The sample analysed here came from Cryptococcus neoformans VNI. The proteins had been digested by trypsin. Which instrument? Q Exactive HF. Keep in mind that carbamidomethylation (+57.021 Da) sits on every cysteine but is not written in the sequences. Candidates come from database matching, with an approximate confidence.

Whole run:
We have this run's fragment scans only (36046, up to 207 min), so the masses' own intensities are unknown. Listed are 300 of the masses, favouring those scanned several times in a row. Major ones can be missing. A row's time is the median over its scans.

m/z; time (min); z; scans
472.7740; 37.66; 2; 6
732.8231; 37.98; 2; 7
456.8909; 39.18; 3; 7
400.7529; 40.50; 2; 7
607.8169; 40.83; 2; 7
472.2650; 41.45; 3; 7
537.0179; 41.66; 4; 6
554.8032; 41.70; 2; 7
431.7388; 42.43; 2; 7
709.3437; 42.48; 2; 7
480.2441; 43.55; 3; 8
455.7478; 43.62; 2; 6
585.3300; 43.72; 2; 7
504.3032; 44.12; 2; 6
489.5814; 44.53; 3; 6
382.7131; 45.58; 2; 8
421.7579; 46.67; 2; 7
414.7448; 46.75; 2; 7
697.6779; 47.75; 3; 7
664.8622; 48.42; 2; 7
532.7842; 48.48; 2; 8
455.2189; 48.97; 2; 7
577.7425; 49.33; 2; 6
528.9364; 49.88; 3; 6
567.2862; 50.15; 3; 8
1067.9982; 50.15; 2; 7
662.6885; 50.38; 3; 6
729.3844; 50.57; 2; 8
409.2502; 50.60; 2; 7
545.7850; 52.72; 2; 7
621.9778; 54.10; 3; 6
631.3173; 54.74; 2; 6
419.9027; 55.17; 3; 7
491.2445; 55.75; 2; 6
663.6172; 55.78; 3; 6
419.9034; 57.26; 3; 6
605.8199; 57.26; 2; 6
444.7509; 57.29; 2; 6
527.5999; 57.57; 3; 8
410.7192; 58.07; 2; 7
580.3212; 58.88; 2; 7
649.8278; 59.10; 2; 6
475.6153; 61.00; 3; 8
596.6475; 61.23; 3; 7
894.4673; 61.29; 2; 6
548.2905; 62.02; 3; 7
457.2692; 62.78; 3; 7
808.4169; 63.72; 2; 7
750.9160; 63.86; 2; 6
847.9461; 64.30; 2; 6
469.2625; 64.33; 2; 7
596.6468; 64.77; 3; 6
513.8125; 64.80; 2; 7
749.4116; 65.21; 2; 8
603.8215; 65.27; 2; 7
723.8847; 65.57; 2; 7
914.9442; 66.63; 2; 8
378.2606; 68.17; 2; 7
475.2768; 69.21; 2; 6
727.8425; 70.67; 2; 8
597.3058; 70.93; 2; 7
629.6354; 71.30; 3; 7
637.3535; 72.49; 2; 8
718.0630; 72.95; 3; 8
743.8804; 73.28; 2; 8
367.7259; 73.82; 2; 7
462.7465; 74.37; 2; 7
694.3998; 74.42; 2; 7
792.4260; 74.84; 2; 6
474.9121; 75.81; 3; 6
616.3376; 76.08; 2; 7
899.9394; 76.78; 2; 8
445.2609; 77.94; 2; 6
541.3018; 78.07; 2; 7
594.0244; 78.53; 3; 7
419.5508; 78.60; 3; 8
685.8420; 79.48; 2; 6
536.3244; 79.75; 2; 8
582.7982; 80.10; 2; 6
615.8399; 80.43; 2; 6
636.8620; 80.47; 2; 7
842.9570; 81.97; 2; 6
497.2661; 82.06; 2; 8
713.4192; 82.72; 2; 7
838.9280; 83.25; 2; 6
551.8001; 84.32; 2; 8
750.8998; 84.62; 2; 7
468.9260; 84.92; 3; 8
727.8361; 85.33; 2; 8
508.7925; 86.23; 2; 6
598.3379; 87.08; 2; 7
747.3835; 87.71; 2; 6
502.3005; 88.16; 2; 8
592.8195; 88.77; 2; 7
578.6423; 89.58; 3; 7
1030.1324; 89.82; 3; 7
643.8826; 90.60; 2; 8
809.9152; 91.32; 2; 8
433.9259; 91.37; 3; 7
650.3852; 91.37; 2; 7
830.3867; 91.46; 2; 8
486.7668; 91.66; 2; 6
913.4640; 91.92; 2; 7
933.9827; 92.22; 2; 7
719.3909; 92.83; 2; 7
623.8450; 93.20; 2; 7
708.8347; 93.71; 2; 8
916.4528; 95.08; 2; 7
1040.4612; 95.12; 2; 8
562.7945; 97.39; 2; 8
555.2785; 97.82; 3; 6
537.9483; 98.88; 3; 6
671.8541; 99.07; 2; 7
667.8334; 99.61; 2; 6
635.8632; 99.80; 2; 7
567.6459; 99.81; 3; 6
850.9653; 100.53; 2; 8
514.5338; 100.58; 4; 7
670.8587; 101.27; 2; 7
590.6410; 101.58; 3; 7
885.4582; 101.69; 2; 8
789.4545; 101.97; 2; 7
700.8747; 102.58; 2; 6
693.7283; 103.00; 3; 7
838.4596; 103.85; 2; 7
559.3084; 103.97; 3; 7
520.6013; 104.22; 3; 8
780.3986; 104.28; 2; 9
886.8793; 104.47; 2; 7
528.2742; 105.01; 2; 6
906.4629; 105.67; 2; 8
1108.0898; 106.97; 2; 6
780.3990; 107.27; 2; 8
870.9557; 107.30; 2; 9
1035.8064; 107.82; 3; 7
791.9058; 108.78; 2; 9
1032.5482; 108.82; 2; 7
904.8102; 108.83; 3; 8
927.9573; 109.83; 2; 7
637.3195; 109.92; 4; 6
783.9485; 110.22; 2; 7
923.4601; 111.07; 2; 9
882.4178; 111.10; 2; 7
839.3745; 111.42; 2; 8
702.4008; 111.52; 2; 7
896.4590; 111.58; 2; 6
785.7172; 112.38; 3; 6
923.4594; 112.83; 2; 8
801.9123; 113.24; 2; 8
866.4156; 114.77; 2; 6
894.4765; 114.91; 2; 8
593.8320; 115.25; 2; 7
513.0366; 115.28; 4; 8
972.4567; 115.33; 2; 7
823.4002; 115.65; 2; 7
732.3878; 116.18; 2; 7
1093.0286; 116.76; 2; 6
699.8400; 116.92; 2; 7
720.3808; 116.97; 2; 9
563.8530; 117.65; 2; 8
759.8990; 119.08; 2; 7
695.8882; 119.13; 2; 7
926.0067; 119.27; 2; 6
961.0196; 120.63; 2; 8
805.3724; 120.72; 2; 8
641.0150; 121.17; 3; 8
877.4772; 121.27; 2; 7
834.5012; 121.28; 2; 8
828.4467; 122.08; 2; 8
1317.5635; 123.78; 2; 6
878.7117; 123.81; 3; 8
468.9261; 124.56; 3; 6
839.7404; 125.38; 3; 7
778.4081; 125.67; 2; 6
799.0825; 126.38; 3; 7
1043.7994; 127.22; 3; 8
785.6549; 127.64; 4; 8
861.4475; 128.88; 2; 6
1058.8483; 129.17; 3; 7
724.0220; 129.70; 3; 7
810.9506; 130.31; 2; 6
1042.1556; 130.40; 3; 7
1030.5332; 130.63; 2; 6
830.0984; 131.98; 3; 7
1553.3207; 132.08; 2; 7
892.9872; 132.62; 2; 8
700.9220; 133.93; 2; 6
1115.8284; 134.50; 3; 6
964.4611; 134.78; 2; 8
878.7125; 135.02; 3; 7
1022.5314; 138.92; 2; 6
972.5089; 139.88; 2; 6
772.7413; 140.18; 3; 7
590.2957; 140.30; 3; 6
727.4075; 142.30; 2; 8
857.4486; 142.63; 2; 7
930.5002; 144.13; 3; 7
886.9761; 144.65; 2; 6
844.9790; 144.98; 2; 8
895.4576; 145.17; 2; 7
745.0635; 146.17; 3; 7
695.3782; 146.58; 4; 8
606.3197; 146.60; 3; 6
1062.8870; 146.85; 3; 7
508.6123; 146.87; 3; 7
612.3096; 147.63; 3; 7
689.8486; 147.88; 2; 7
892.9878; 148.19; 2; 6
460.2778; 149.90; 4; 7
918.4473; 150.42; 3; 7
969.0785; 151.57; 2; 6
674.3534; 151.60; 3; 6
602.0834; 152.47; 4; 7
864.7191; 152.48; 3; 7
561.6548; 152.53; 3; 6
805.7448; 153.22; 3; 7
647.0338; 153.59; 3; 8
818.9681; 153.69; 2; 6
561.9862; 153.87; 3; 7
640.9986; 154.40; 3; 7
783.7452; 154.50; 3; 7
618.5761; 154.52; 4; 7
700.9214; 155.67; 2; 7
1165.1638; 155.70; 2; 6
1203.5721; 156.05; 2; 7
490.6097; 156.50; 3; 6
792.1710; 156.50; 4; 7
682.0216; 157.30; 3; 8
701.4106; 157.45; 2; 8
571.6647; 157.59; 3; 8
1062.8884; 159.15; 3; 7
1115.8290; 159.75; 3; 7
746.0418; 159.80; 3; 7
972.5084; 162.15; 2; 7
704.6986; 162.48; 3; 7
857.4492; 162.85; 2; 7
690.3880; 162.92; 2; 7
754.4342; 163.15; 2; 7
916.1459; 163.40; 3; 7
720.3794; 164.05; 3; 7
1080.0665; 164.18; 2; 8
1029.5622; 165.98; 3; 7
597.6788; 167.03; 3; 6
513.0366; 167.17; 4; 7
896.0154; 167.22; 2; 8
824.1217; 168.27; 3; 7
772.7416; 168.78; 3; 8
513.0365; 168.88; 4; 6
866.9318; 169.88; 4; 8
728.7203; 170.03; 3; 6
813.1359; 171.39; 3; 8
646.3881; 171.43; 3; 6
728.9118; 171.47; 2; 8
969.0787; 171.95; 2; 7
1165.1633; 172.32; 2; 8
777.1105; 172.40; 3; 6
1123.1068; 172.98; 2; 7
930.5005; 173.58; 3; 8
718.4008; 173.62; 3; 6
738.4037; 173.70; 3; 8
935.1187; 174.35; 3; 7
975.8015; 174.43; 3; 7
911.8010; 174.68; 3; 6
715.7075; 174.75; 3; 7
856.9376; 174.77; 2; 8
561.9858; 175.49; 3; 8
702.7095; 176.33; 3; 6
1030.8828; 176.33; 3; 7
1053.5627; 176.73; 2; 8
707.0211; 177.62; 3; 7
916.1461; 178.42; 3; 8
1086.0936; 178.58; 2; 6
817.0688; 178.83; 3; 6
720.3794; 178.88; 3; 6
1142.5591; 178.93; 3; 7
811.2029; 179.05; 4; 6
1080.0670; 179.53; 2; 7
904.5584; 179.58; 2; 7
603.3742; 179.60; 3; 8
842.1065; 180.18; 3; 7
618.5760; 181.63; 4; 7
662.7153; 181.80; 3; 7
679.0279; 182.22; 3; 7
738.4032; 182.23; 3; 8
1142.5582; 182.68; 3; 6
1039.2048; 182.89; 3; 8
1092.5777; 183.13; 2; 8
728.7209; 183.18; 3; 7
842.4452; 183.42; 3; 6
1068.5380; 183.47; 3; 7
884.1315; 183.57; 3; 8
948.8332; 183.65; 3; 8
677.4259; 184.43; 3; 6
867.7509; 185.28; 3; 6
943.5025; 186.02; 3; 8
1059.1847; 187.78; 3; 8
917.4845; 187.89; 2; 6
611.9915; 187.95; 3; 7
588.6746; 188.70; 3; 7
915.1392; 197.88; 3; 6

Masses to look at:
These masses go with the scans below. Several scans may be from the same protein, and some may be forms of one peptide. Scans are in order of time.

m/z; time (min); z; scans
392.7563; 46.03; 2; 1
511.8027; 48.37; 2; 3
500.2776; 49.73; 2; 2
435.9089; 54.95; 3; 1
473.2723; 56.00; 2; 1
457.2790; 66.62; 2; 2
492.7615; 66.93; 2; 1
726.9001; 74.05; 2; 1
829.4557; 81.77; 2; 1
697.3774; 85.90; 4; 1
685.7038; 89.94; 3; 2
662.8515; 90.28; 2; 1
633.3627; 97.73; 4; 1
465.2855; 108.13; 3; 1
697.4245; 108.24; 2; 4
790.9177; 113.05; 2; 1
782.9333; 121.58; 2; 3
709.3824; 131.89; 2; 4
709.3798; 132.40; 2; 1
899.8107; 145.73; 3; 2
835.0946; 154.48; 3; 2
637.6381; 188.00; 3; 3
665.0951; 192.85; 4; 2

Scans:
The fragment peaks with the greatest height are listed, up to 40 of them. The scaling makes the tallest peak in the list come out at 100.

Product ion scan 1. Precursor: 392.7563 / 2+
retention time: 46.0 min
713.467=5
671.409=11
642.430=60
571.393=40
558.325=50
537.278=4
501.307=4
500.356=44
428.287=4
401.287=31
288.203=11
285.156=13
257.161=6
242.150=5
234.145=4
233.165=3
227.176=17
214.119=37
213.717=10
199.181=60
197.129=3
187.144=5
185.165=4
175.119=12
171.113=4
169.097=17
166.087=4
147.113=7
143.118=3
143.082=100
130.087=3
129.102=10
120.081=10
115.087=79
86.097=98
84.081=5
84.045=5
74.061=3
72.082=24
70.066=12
Fragment ions: [(175.119, "y1"), (288.203, "y2"), (401.287, "y3"), (500.356, "y4"), (571.393, "y5"), (642.430, "y6"), (713.467, "y7"), (143.082, "b2"), (214.119, "b3"), (285.156, "b4"), (115.087, "a2"), (257.161, "a4"), (143.118, "internal AV-CO"), (171.113, "internal AV"), (199.181, "internal LL-CO"), (227.176, "internal LL"), (242.150, "internal AAV"), (72.082, "imm V"), (86.097, "imm L/I")]
Peptide call: AAAAVLLR
Match probability: 99%

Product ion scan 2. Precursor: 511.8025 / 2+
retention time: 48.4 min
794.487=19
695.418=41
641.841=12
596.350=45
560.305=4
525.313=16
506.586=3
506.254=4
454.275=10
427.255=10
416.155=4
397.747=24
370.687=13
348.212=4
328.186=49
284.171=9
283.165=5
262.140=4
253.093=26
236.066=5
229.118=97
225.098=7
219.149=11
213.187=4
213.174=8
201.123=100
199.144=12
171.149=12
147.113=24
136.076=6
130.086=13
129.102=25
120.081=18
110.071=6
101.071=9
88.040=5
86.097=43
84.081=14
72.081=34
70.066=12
Fragment ions: [(147.113, "y1"), (284.171, "y2"), (454.275, "y4"), (525.313, "y5"), (596.350, "y6"), (695.418, "y7"), (348.212, "y7++"), (794.487, "y8"), (397.747, "y8++"), (229.118, "b2"), (328.186, "b3"), (427.255, "b4"), (129.102, "y1-H2O"), (130.086, "y1-NH3"), (88.040, "a1"), (201.123, "a2"), (171.149, "internal VV-CO"), (199.144, "internal VV"), (72.081, "imm V"), (84.081, "imm K-NH3"), (86.097, "imm L/I"), (110.071, "imm H")]
Peptide call: DIVVAAGLHK
Match probability: 99%

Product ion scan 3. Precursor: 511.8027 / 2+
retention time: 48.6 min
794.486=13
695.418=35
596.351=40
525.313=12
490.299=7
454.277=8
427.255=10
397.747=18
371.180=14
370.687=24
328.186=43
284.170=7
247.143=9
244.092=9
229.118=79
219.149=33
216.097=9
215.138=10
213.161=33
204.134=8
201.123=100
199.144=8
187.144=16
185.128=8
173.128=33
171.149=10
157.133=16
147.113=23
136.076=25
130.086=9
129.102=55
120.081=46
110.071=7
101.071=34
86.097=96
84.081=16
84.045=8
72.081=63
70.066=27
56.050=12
Same precursor as scan 2 and at about the same time. The peaks in common include scan 2's y1, y2, y4, y5, y6, y7, y8 and y8++.
Fragment ions: [(147.113, "y1"), (284.170, "y2"), (454.277, "y4"), (525.313, "y5"), (596.351, "y6"), (695.418, "y7"), (794.486, "y8"), (397.747, "y8++"), (229.118, "b2"), (328.186, "b3"), (427.255, "b4"), (129.102, "y1-H2O"), (130.086, "y1-NH3"), (201.123, "a2"), (171.149, "internal VV-CO"), (199.144, "internal VV"), (213.161, "internal IV"), (72.081, "imm V"), (84.081, "imm K-NH3"), (86.097, "imm L/I"), (110.071, "imm H")]
Peptide call: DIVVAAGLHK
Match probability: 99%

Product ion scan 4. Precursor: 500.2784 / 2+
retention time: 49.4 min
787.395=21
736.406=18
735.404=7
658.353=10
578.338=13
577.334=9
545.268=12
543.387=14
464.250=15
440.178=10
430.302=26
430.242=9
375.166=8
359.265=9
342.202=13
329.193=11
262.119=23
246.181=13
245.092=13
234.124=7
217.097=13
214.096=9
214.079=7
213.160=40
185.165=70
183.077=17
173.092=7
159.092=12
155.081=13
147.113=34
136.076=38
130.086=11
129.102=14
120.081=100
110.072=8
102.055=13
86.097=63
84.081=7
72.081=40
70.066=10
Fragment ions: [(329.193, "y3"), (430.242, "y4"), (545.268, "y5"), (658.353, "y6"), (787.395, "y7"), (213.160, "b2"), (342.202, "b3"), (185.165, "a2"), (70.066, "imm P"), (72.081, "imm V"), (86.097, "imm L/I"), (102.055, "imm E")]
Peptide call: IVELDTPGR
Match probability: 99%

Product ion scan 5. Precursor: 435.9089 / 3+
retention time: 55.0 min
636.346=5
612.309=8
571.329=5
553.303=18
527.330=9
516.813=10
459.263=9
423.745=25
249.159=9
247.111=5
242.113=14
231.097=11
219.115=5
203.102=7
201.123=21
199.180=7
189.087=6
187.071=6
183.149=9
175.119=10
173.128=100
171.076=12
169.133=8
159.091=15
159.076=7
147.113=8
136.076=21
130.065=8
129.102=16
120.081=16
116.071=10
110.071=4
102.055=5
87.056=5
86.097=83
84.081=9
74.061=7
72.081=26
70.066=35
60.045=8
Fragment ions: [(147.113, "y1"), (74.061, "y1++"), (636.346, "y5"), (423.745, "y7++"), (459.263, "y8++"), (553.303, "y10++"), (201.123, "b2"), (129.102, "y1-H2O"), (60.045, "a1"), (173.128, "a2"), (159.076, "internal SA"), (171.076, "internal TS-H2O"), (187.071, "internal AD"), (189.087, "internal TS"), (70.066, "imm P"), (84.081, "imm K-NH3"), (86.097, "imm L/I"), (120.081, "imm F")]
Peptide call: SITSAPLADRFK
Match probability: 90%

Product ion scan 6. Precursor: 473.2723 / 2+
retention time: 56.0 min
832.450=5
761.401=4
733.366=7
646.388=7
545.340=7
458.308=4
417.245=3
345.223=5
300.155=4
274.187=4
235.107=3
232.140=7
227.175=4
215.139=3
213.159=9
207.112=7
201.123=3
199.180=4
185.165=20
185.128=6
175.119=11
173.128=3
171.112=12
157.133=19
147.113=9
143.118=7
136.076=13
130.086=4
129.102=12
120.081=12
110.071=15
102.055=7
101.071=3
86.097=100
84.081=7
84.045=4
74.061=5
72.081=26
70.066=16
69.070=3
Fragment ions: [(175.119, "y1"), (545.340, "y4"), (646.388, "y5"), (171.112, "b2"), (300.155, "b3"), (143.118, "a2"), (72.081, "imm V"), (74.061, "imm T"), (84.045, "imm E-H2O"), (84.081, "imm K-NH3"), (102.055, "imm E")]
Peptide call: AVETVE[Methyl]KR
Match probability: 55%
Alternatives: something unlisted (45%)

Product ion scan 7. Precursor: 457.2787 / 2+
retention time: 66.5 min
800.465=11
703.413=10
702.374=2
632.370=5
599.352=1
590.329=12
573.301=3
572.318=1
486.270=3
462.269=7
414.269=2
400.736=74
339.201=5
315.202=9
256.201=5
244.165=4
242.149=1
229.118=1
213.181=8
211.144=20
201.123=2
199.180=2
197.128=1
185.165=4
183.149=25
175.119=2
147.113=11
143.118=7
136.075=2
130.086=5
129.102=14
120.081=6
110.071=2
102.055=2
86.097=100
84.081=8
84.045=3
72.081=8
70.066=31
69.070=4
Fragment ions: [(147.113, "y1"), (315.202, "y3"), (462.269, "y4"), (590.329, "y5"), (703.413, "y6"), (800.465, "y7"), (400.736, "y7++"), (211.144, "b2"), (599.352, "b5"), (129.102, "y1-H2O"), (130.086, "y1-NH3"), (201.123, "y2-NH3"), (573.301, "y5-NH3"), (183.149, "a2"), (242.149, "internal IQ"), (339.201, "internal PIQ"), (486.270, "internal PIQF"), (70.066, "imm P"), (84.045, "imm Q-NH3"), (84.081, "imm K-NH3"), (86.097, "imm L/I"), (120.081, "imm F")]
Peptide call: IPIQFPAK
Match probability: 99%

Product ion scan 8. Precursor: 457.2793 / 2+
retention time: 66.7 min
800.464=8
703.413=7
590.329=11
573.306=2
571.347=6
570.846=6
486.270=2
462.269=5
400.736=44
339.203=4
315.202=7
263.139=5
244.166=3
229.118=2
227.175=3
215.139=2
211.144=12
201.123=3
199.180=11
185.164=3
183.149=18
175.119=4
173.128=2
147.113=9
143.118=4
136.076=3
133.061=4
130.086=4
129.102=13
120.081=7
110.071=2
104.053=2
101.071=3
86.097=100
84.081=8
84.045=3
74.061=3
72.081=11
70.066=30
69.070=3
Same precursor as scan 7 and at about the same time. The peaks in common include scan 7's b2, y1, y3, y4, y5, y6, y7 and y7++.
Fragment ions: [(147.113, "y1"), (315.202, "y3"), (462.269, "y4"), (590.329, "y5"), (703.413, "y6"), (800.464, "y7"), (400.736, "y7++"), (211.144, "b2"), (129.102, "y1-H2O"), (130.086, "y1-NH3"), (201.123, "y2-NH3"), (573.306, "y5-NH3"), (183.149, "a2"), (339.203, "internal PIQ"), (486.270, "internal PIQF"), (70.066, "imm P"), (84.045, "imm Q-NH3"), (84.081, "imm K-NH3"), (86.097, "imm L/I"), (101.071, "imm Q"), (120.081, "imm F")]
Peptide call: IPIQFPAK
Match probability: 99%

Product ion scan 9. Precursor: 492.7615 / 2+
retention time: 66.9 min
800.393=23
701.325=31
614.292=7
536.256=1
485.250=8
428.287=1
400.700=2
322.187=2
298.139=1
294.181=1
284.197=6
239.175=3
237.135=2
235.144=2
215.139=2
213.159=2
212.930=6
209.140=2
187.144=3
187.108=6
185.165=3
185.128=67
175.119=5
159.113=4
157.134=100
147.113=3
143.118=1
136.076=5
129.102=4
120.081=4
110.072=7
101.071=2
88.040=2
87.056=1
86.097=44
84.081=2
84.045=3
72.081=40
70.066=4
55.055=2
Fragment ions: [(175.119, "y1"), (322.187, "y2"), (485.250, "y3"), (614.292, "y4"), (701.325, "y5"), (800.393, "y6"), (400.700, "y6++"), (185.128, "b2"), (284.197, "b3"), (157.134, "a2"), (159.113, "internal VS-CO"), (185.165, "internal IV-CO"), (187.108, "internal VS"), (213.159, "internal IV"), (72.081, "imm V"), (84.045, "imm E-H2O"), (86.097, "imm L/I"), (120.081, "imm F"), (136.076, "imm Y")]
Peptide call: AIVSEYFR
Match probability: 99%

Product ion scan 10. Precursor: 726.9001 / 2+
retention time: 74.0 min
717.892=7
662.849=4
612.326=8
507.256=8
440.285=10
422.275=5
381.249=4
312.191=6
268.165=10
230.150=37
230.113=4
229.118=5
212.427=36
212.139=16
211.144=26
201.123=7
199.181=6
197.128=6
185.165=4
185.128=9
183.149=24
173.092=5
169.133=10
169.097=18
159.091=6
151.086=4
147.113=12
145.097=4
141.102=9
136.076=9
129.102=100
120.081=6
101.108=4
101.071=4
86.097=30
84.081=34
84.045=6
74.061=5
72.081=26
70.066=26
Fragment ions: [(147.113, "y1"), (507.256, "y8++"), (612.326, "y10++"), (662.849, "y11++"), (230.150, "b2"), (440.285, "b4"), (129.102, "y1-H2O"), (212.139, "b2-H2O"), (422.275, "b4-H2O"), (101.108, "a1"), (717.892, "precursor-H2O++"), (312.191, "internal TPI"), (70.066, "imm P"), (72.081, "imm V"), (74.061, "imm T"), (84.081, "imm K-NH3"), (86.097, "imm L/I"), (136.076, "imm Y"), (159.091, "imm W")]
Peptide call: KTPIPAYYVSWK
Match probability: 60%
Alternatives: something unlisted (40%)

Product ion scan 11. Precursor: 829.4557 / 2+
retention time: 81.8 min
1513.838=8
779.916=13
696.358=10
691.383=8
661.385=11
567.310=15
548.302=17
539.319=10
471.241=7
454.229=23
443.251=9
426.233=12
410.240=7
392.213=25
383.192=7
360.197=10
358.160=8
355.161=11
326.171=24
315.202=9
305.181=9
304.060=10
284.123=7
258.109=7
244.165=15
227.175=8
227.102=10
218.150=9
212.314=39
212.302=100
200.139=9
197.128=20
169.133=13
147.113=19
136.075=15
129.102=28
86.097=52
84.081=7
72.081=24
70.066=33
Fragment ions: [(147.113, "y1"), (218.150, "y2"), (305.181, "y3"), (392.213, "y4"), (548.302, "y6"), (661.385, "y7"), (779.916, "y16++"), (197.128, "b2"), (326.171, "b3"), (383.192, "b4"), (454.229, "b5"), (567.310, "b6"), (696.358, "b7"), (129.102, "y1-H2O"), (200.139, "y2-H2O"), (169.133, "a2"), (426.233, "a5"), (539.319, "a6"), (227.102, "internal PE"), (258.109, "internal EGA"), (284.123, "internal PEG"), (355.161, "internal PEGA"), (70.066, "imm P"), (72.081, "imm V"), (84.081, "imm K-NH3"), (86.097, "imm L/I")]
Peptide call: VPEGALETTVIGVSSAK
Match probability: 99%

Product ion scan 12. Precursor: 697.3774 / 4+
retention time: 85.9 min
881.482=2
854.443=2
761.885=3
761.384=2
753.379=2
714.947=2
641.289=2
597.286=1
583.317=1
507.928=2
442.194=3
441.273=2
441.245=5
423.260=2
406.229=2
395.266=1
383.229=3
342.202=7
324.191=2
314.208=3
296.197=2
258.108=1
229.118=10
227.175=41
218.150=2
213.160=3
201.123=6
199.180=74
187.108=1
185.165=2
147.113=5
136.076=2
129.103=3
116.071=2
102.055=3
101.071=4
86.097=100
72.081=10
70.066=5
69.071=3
Fragment ions: [(147.113, "y1"), (218.150, "y2"), (406.229, "y4"), (881.482, "y8"), (441.245, "y8++"), (761.384, "y15++"), (507.928, "y15+++"), (227.175, "b2"), (314.208, "b3"), (129.103, "y1-H2O"), (201.123, "y2-NH3"), (296.197, "b3-H2O"), (383.229, "b4-H2O"), (199.180, "a2"), (185.165, "internal LV-CO"), (213.160, "internal LV"), (258.108, "internal AGE"), (442.194, "internal PSAGE"), (70.066, "imm P"), (72.081, "imm V"), (86.097, "imm L/I"), (101.071, "imm Q"), (102.055, "imm E"), (761.885, "y15++ iso1")]
Peptide call: ILSSPASFHLVIPSAGEAQPQHLSTAK
Match probability: 90%
Another precursor seems to contribute: EVIVAQGVYESAK [z=2] - b2 229.118, b3 342.202, b4 441.273, y5 597.286, y7 753.379

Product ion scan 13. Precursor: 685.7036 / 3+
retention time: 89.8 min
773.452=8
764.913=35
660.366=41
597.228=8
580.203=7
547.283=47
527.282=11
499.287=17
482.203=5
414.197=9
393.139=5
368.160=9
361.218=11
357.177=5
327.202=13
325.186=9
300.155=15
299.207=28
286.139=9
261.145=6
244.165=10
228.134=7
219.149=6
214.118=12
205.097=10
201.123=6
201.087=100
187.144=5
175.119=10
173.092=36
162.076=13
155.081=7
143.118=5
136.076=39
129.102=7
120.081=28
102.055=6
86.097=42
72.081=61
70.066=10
Fragment ions: [(244.165, "y2"), (764.913, "y15++"), (201.087, "b2"), (300.155, "b3"), (357.177, "b4"), (414.197, "b5"), (527.282, "b6"), (129.102, "y1-H2O"), (173.092, "a2"), (499.287, "a6"), (201.123, "internal SI"), (214.118, "internal VGG"), (228.134, "internal GGI"), (286.139, "internal EVG"), (325.186, "internal GGIP"), (327.202, "internal VGGI"), (70.066, "imm P"), (72.081, "imm V"), (86.097, "imm L/I"), (102.055, "imm E")]
Peptide call: AEVGGIPTDDSIVSALASKPK
Match probability: 90%
Another precursor seems to contribute: FGYNDIIGESVR [z=2] - y1 175.119, b2 205.097, y3 361.218, b3 368.160, b4 482.203, y5 547.283, b5 597.228, y6 660.366, y7 773.452

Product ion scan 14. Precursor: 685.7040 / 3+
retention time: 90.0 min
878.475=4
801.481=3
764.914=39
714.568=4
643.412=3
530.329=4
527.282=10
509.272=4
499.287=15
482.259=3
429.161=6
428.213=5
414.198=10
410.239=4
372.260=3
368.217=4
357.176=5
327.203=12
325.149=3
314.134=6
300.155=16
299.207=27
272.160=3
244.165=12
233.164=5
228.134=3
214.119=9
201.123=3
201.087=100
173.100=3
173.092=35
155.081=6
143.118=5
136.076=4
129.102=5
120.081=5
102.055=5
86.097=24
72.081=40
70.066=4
Same precursor as scan 13 and at about the same time. Recurring here: that scan's b2, b3, b4, b5, b6, y2 and y15++.
Fragment ions: [(244.165, "y2"), (372.260, "y3"), (530.329, "y5"), (643.412, "y6"), (801.481, "y8"), (764.914, "y15++"), (878.475, "y18++"), (201.087, "b2"), (300.155, "b3"), (357.176, "b4"), (414.198, "b5"), (527.282, "b6"), (129.102, "y1-H2O"), (509.272, "b6-H2O"), (173.092, "a2"), (272.160, "a3"), (499.287, "a6"), (201.123, "internal SI"), (214.119, "internal VGG"), (228.134, "internal GGI"), (314.134, "internal PTD"), (327.203, "internal VGGI"), (429.161, "internal PTDD"), (70.066, "imm P"), (72.081, "imm V"), (86.097, "imm L/I"), (102.055, "imm E")]
Peptide call: AEVGGIPTDDSIVSALASKPK
Match probability: 99%

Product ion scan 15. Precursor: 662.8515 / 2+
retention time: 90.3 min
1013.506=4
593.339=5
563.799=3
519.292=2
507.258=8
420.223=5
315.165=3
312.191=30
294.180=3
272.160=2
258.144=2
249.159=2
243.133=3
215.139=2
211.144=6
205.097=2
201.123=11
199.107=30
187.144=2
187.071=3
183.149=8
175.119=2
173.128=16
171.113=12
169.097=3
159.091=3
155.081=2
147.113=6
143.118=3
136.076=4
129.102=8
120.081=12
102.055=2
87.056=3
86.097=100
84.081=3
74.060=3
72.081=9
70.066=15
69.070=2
Fragment ions: [(147.113, "y1"), (420.223, "y3"), (519.292, "y4"), (1013.506, "y8"), (507.258, "y8++"), (563.799, "y9++"), (199.107, "b2"), (312.191, "b3"), (129.102, "y1-H2O"), (294.180, "b3-H2O"), (74.060, "a1"), (171.113, "a2"), (169.097, "internal PA"), (183.149, "internal PI-CO"), (211.144, "internal PI"), (70.066, "imm P"), (72.081, "imm V"), (84.081, "imm K-NH3"), (86.097, "imm L/I"), (136.076, "imm Y"), (159.091, "imm W")]
Peptide call: TPIPAYYVSWK
Match probability: 99%

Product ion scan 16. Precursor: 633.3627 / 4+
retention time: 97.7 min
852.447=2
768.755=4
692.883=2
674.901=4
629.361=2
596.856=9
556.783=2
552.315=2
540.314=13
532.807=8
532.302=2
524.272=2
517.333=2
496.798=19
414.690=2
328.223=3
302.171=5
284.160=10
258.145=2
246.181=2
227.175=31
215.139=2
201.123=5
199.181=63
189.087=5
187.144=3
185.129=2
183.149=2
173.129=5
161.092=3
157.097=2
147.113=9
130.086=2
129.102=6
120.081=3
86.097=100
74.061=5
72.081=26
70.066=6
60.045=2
Fragment ions: [(147.113, "y1"), (74.061, "y1++"), (246.181, "y2"), (517.333, "y5"), (496.798, "y10++"), (540.314, "y11++"), (596.856, "y12++"), (674.901, "y14++"), (768.755, "y23+++"), (227.175, "b2"), (328.223, "b3"), (129.102, "y1-H2O"), (130.086, "y1-NH3"), (215.139, "y4-NH3++"), (199.181, "a2"), (157.097, "internal GV"), (161.092, "internal TS-CO"), (173.129, "internal LS-CO"), (185.129, "internal IA"), (189.087, "internal TS"), (201.123, "internal LS"), (258.145, "internal TGV"), (60.045, "imm S"), (70.066, "imm P"), (72.081, "imm V"), (86.097, "imm L/I")]
Peptide call: LLTITHVDTSTGVLSPAGHIASLVK
Match probability: 90%

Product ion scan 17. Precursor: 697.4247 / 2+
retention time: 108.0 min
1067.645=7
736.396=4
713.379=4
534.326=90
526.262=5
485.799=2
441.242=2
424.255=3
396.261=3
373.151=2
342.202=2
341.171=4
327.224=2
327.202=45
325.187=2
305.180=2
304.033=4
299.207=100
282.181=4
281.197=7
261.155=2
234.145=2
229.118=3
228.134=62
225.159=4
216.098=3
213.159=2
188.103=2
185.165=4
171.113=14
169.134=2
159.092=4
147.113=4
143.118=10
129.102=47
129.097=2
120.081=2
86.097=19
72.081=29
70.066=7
Fragment ions: [(147.113, "y1"), (234.145, "y2"), (305.180, "y3"), (485.799, "y10++"), (1067.645, "y11"), (534.326, "y11++"), (171.113, "b2"), (228.134, "b3"), (327.202, "b4"), (424.255, "b5"), (129.102, "y1-H2O"), (143.118, "a2"), (299.207, "a4"), (396.261, "a5"), (185.165, "internal VL-CO"), (213.159, "internal VL"), (70.066, "imm P"), (72.081, "imm V"), (86.097, "imm L/I")]
Peptide call: GLGVPPGLSVVLASK
Match probability: 99%

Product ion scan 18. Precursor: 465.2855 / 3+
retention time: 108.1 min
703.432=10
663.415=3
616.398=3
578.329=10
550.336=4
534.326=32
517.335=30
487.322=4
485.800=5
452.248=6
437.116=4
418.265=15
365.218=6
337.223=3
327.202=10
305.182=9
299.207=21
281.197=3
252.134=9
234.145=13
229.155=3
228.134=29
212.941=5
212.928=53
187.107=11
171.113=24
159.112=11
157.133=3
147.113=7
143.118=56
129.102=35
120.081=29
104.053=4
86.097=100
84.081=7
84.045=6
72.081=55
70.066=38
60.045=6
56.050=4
The same neutral mass as scan 17, at another charge and at about the same time. The peaks in common include scan 17's b2, b3, b4, y1, y2, y3, y10++ and y11++.
Fragment ions: [(147.113, "y1"), (234.145, "y2"), (305.182, "y3"), (418.265, "y4"), (517.335, "y5"), (616.398, "y6"), (703.432, "y7"), (485.800, "y10++"), (534.326, "y11++"), (171.113, "b2"), (228.134, "b3"), (327.202, "b4"), (578.329, "b7"), (129.102, "y1-H2O"), (143.118, "a2"), (299.207, "a4"), (550.336, "a7"), (159.112, "internal SV-CO"), (187.107, "internal SV"), (252.134, "internal PPG"), (365.218, "internal PPGL"), (452.248, "internal PPGLS"), (60.045, "imm S"), (70.066, "imm P"), (72.081, "imm V"), (84.081, "imm K-NH3"), (86.097, "imm L/I")]
Peptide call: GLGVPPGLSVVLASK
Match probability: 99%

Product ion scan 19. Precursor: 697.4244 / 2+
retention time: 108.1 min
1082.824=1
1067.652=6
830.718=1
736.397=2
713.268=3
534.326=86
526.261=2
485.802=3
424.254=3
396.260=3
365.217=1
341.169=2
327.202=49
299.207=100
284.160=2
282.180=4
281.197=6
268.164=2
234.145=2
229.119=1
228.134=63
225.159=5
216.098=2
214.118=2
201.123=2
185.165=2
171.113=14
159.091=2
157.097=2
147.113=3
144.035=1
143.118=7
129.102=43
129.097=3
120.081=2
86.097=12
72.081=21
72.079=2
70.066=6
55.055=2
The same neutral mass as scan 18, in a different charge state and at about the same time. The peaks in common include that scan's b2, b3, b4, y1, y2, y10++ and y11++.
Fragment ions: [(147.113, "y1"), (234.145, "y2"), (485.802, "y10++"), (1067.652, "y11"), (534.326, "y11++"), (171.113, "b2"), (228.134, "b3"), (327.202, "b4"), (424.254, "b5"), (129.102, "y1-H2O"), (143.118, "a2"), (299.207, "a4"), (396.260, "a5"), (157.097, "internal GV"), (201.123, "internal LS"), (268.164, "internal PGL"), (365.217, "internal PPGL"), (70.066, "imm P"), (72.081, "imm V"), (86.097, "imm L/I")]
Peptide call: GLGVPPGLSVVLASK
Match probability: 90%

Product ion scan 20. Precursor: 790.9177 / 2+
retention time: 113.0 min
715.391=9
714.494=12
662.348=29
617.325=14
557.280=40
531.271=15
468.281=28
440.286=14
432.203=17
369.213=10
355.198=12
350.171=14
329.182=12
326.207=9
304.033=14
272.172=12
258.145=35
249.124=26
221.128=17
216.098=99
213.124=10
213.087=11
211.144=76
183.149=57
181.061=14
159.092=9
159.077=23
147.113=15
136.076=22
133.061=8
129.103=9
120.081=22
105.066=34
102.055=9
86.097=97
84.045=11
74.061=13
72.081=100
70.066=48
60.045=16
Fragment ions: [(272.172, "y2"), (432.203, "y3"), (531.271, "y4"), (715.391, "y6"), (557.280, "y9++"), (662.348, "y11++"), (159.077, "b2"), (258.145, "b3"), (355.198, "b4"), (468.281, "b5"), (74.061, "a1"), (440.286, "a5"), (183.149, "internal PL-CO"), (211.144, "internal PL"), (213.087, "internal PD"), (70.066, "imm P"), (72.081, "imm V"), (86.097, "imm L/I"), (159.092, "imm W")]
Peptide call: TGVPLPDWAIVCPR
Match probability: 99%

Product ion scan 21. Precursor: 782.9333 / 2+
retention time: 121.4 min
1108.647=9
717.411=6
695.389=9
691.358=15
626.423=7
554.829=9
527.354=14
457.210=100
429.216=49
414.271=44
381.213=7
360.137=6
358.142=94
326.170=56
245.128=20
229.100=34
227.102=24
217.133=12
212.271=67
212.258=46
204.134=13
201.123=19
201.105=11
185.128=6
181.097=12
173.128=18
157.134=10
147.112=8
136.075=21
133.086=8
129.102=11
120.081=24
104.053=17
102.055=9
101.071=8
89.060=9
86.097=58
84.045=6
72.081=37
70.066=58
Fragment ions: [(147.112, "y1"), (204.134, "y2"), (414.271, "y4"), (527.354, "y5"), (626.423, "y6"), (1108.647, "y11"), (554.829, "y11++"), (717.411, "y14++"), (229.100, "b2"), (358.142, "b3"), (457.210, "b4"), (129.102, "y1-H2O"), (201.105, "a2"), (429.216, "a4"), (227.102, "internal PE"), (326.170, "internal PEV"), (70.066, "imm P"), (72.081, "imm V"), (84.045, "imm E-H2O"), (86.097, "imm L/I"), (102.055, "imm E"), (104.053, "imm M")]
Peptide call: MPEVPGAWAVLPIGK
Match probability: 99%

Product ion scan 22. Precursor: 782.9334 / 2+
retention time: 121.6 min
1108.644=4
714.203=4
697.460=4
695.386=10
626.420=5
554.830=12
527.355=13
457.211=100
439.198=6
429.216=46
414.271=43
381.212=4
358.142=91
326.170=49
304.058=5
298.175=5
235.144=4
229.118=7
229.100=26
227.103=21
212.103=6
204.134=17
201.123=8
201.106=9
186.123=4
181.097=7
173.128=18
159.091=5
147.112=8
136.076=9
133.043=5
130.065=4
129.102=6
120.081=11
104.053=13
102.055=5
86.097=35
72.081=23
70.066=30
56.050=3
The same precursor as scan 21 and at about the same time. Recurring here: scan 21's b4, y1, y2, y4, y5, y6, y11 and y11++.
Fragment ions: [(147.112, "y1"), (204.134, "y2"), (414.271, "y4"), (527.355, "y5"), (626.420, "y6"), (697.460, "y7"), (1108.644, "y11"), (554.830, "y11++"), (229.100, "b2"), (358.142, "b3"), (457.211, "b4"), (129.102, "y1-H2O"), (186.123, "y2-H2O"), (439.198, "b4-H2O"), (201.106, "a2"), (429.216, "a4"), (201.123, "internal EV-CO"), (227.103, "internal PE"), (229.118, "internal EV"), (326.170, "internal PEV"), (70.066, "imm P"), (72.081, "imm V"), (86.097, "imm L/I"), (102.055, "imm E"), (104.053, "imm M"), (159.091, "imm W")]
Peptide call: MPEVPGAWAVLPIGK
Match probability: 99%

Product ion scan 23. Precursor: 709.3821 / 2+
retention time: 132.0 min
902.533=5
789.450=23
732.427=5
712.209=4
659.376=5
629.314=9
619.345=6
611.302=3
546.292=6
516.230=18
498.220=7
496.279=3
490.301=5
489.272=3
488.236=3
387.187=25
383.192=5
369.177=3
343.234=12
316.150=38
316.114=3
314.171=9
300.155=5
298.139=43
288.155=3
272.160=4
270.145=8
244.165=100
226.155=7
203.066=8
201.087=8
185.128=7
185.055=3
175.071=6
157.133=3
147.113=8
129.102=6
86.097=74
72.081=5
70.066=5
Fragment ions: [(147.113, "y1"), (244.165, "y2"), (343.234, "y3"), (490.301, "y4"), (619.345, "y5"), (732.427, "y6"), (789.450, "y7"), (902.533, "y8"), (203.066, "b2"), (316.150, "b3"), (387.187, "b4"), (516.230, "b5"), (629.314, "b6"), (129.102, "y1-H2O"), (226.155, "y2-H2O"), (185.055, "b2-H2O"), (298.139, "b3-H2O"), (369.177, "b4-H2O"), (498.220, "b5-H2O"), (611.302, "b6-H2O"), (175.071, "a2"), (288.155, "a3"), (488.236, "a5"), (157.133, "internal LA-CO"), (185.128, "internal LA"), (201.087, "internal AE"), (272.160, "internal SLA"), (300.155, "internal ELG"), (314.171, "internal LAE"), (489.272, "internal LEFV"), (70.066, "imm P"), (72.081, "imm V"), (86.097, "imm L/I")]
Peptide call: DSLAELGLEFVPK
Match probability: 99%

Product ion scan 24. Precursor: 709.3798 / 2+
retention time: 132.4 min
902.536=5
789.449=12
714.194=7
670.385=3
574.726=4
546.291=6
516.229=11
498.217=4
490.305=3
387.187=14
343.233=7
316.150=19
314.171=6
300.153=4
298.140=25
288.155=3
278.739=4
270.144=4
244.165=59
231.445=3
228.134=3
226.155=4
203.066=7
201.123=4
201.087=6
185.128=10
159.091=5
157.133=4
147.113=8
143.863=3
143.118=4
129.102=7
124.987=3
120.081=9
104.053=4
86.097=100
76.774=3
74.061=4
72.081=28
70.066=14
The same precursor as scan 23 and at about the same time. The peaks in common include that scan's b4, b5, y1, y2, y3, y4, y7 and y8.
Fragment ions: [(147.113, "y1"), (244.165, "y2"), (343.233, "y3"), (490.305, "y4"), (789.449, "y7"), (902.536, "y8"), (203.066, "b2"), (316.150, "b3"), (387.187, "b4"), (516.229, "b5"), (129.102, "y1-H2O"), (226.155, "y2-H2O"), (298.140, "b3-H2O"), (498.217, "b5-H2O"), (288.155, "a3"), (157.133, "internal LA-CO"), (185.128, "internal LA"), (201.087, "internal AE"), (201.123, "internal SL"), (300.153, "internal ELG"), (314.171, "internal LAE"), (70.066, "imm P"), (72.081, "imm V"), (86.097, "imm L/I"), (120.081, "imm F")]
Peptide call: DSLAELGLEFVPK
Match probability: 99%

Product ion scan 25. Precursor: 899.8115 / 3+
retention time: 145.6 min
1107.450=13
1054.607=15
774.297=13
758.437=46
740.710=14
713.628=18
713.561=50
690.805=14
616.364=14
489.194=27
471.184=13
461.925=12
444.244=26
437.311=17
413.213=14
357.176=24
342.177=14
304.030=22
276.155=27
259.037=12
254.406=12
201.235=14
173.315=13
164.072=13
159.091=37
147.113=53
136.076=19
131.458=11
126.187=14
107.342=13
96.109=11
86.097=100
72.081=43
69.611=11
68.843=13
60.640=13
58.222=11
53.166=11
Fragment ions: [(147.113, "y1"), (276.155, "y2"), (616.364, "y5"), (758.437, "y7"), (489.194, "b5"), (471.184, "b5-H2O"), (357.176, "internal DAVA"), (437.311, "internal PLLI"), (72.081, "imm V"), (86.097, "imm L/I"), (159.091, "imm W")]
Peptide call: ESGSQPLLIAGSGTLGWDAVAANLIEK
Match probability: 60%
Alternatives: something unlisted (40%)

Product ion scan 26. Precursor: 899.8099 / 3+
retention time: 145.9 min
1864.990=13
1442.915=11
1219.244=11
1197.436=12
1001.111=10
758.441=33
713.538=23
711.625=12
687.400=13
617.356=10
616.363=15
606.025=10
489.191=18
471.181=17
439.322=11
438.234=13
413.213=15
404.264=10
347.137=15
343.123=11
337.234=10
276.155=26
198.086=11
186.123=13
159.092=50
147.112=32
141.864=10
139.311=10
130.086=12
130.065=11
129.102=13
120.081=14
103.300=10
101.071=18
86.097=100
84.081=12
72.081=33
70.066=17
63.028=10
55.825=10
Fragment ions: [(147.112, "y1"), (276.155, "y2"), (616.363, "y5"), (687.400, "y6"), (758.441, "y7"), (489.191, "b5"), (129.102, "y1-H2O"), (130.086, "y1-NH3"), (343.123, "b4-H2O"), (471.181, "b5-H2O"), (70.066, "imm P"), (72.081, "imm V"), (84.081, "imm K-NH3"), (86.097, "imm L/I"), (101.071, "imm Q"), (159.092, "imm W")]
Peptide call: ESGSQPLLIAGSGTLGWDAVAANLIEK
Match probability: 60%
Alternatives: something unlisted (40%)

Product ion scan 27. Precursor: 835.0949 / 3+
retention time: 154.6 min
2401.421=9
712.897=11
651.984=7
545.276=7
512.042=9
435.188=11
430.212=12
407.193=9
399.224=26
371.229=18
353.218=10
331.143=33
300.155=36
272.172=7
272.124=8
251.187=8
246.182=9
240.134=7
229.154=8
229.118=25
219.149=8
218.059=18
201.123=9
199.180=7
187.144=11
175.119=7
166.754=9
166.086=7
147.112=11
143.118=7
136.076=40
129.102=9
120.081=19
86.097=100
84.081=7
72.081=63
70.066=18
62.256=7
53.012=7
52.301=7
Fragment ions: no assignments
Peptide call: no peptide assigned

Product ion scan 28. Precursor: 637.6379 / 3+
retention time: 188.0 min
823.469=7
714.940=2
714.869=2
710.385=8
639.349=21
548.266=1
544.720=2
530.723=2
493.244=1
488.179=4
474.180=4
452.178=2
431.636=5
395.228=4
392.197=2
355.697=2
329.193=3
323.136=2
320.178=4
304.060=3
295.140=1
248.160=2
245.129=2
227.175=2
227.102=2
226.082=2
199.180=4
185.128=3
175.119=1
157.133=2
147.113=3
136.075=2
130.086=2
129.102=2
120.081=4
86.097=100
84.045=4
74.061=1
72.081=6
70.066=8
Fragment ions: no assignments
Peptide call: unidentified

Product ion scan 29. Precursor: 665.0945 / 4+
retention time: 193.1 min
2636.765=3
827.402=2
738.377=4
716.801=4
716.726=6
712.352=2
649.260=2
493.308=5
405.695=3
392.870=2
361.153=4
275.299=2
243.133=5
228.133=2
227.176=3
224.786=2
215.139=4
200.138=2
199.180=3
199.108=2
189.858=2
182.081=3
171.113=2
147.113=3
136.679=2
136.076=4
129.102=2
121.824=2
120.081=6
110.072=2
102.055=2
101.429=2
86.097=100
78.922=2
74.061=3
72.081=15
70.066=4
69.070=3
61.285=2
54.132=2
Fragment ions: no assignments
Peptide call: unassigned

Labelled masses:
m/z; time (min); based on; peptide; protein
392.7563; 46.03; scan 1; AAAAVLLR; Peptidase S9 prolyl oligopeptidase catalytic domain-containing protein (J9VE99)
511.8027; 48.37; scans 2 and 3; DIVVAAGLHK; alanine--glyoxylate transaminase (J9VIR0)
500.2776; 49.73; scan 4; IVELDTPGR; Peptidase S9 prolyl oligopeptidase catalytic domain-containing protein (J9VE99)
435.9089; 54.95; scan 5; SITSAPLADRFK; alanine--glyoxylate transaminase (J9VIR0)
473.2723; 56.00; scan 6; AVETVE[Methyl]KR (uncertain); alanine--glyoxylate transaminase (J9VIR0), if the peptide is right
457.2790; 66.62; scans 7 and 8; IPIQFPAK; Peptidase S9 prolyl oligopeptidase catalytic domain-containing protein (J9VE99)
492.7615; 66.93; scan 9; AIVSEYFR; alanine--glyoxylate transaminase (J9VIR0)
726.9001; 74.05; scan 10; KTPIPAYYVSWK (uncertain); alanine--glyoxylate transaminase (J9VIR0), if the peptide is right
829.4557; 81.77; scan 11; VPEGALETTVIGVSSAK; Peptidase S9 prolyl oligopeptidase catalytic domain-containing protein (J9VE99)
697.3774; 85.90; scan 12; ILSSPASFHLVIPSAGEAQPQHLSTAK; Peptidase S9 prolyl oligopeptidase catalytic domain-containing protein (J9VE99)
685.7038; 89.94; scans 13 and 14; AEVGGIPTDDSIVSALASKPK; alanine--glyoxylate transaminase (J9VIR0)
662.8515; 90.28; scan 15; TPIPAYYVSWK; alanine--glyoxylate transaminase (J9VIR0)
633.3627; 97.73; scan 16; LLTITHVDTSTGVLSPAGHIASLVK; alanine--glyoxylate transaminase (J9VIR0)
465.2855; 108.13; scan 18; GLGVPPGLSVVLASK; alanine--glyoxylate transaminase (J9VIR0)
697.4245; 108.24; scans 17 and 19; GLGVPPGLSVVLASK; alanine--glyoxylate transaminase (J9VIR0)
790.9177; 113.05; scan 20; TGVPLPDWAIVCPR; Peptidase S9 prolyl oligopeptidase catalytic domain-containing protein (J9VE99)
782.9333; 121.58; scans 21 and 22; MPEVPGAWAVLPIGK; Peptidase S9 prolyl oligopeptidase catalytic domain-containing protein (J9VE99)
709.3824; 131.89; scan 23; DSLAELGLEFVPK; alanine--glyoxylate transaminase (J9VIR0)
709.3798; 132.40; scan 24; DSLAELGLEFVPK; alanine--glyoxylate transaminase (J9VIR0)
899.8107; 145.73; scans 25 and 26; ESGSQPLLIAGSGTLGWDAVAANLIEK (uncertain); alanine--glyoxylate transaminase (J9VIR0), if the peptide is right
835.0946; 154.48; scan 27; unassigned; -
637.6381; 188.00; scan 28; unassigned; -
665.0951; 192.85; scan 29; unassigned; -

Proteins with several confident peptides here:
- Scans 1, 4, 7, 8, 11, 12, 20, 21 and 22: 7 peptides of Peptidase S9 prolyl oligopeptidase catalytic domain-containing protein (CNAG_07337, J9VE99). These scans cover residues 255-271, 421-435, 455-462, 645-653, 728-754, 811-818 and 872-885 of its 915 residues.
- Scans 2, 3, 5, 9, 13, 14, 15, 16, 17, 18, 19, 23 and 24: 8 peptides of alanine--glyoxylate transaminase (CNAG_07808, J9VIR0). These scans cover residues 118-163, 201-215, 226-236, 270-281, 292-304 and 335-352 of its 382 residues. Scans 6, 10, 25 and 26 may belong here too.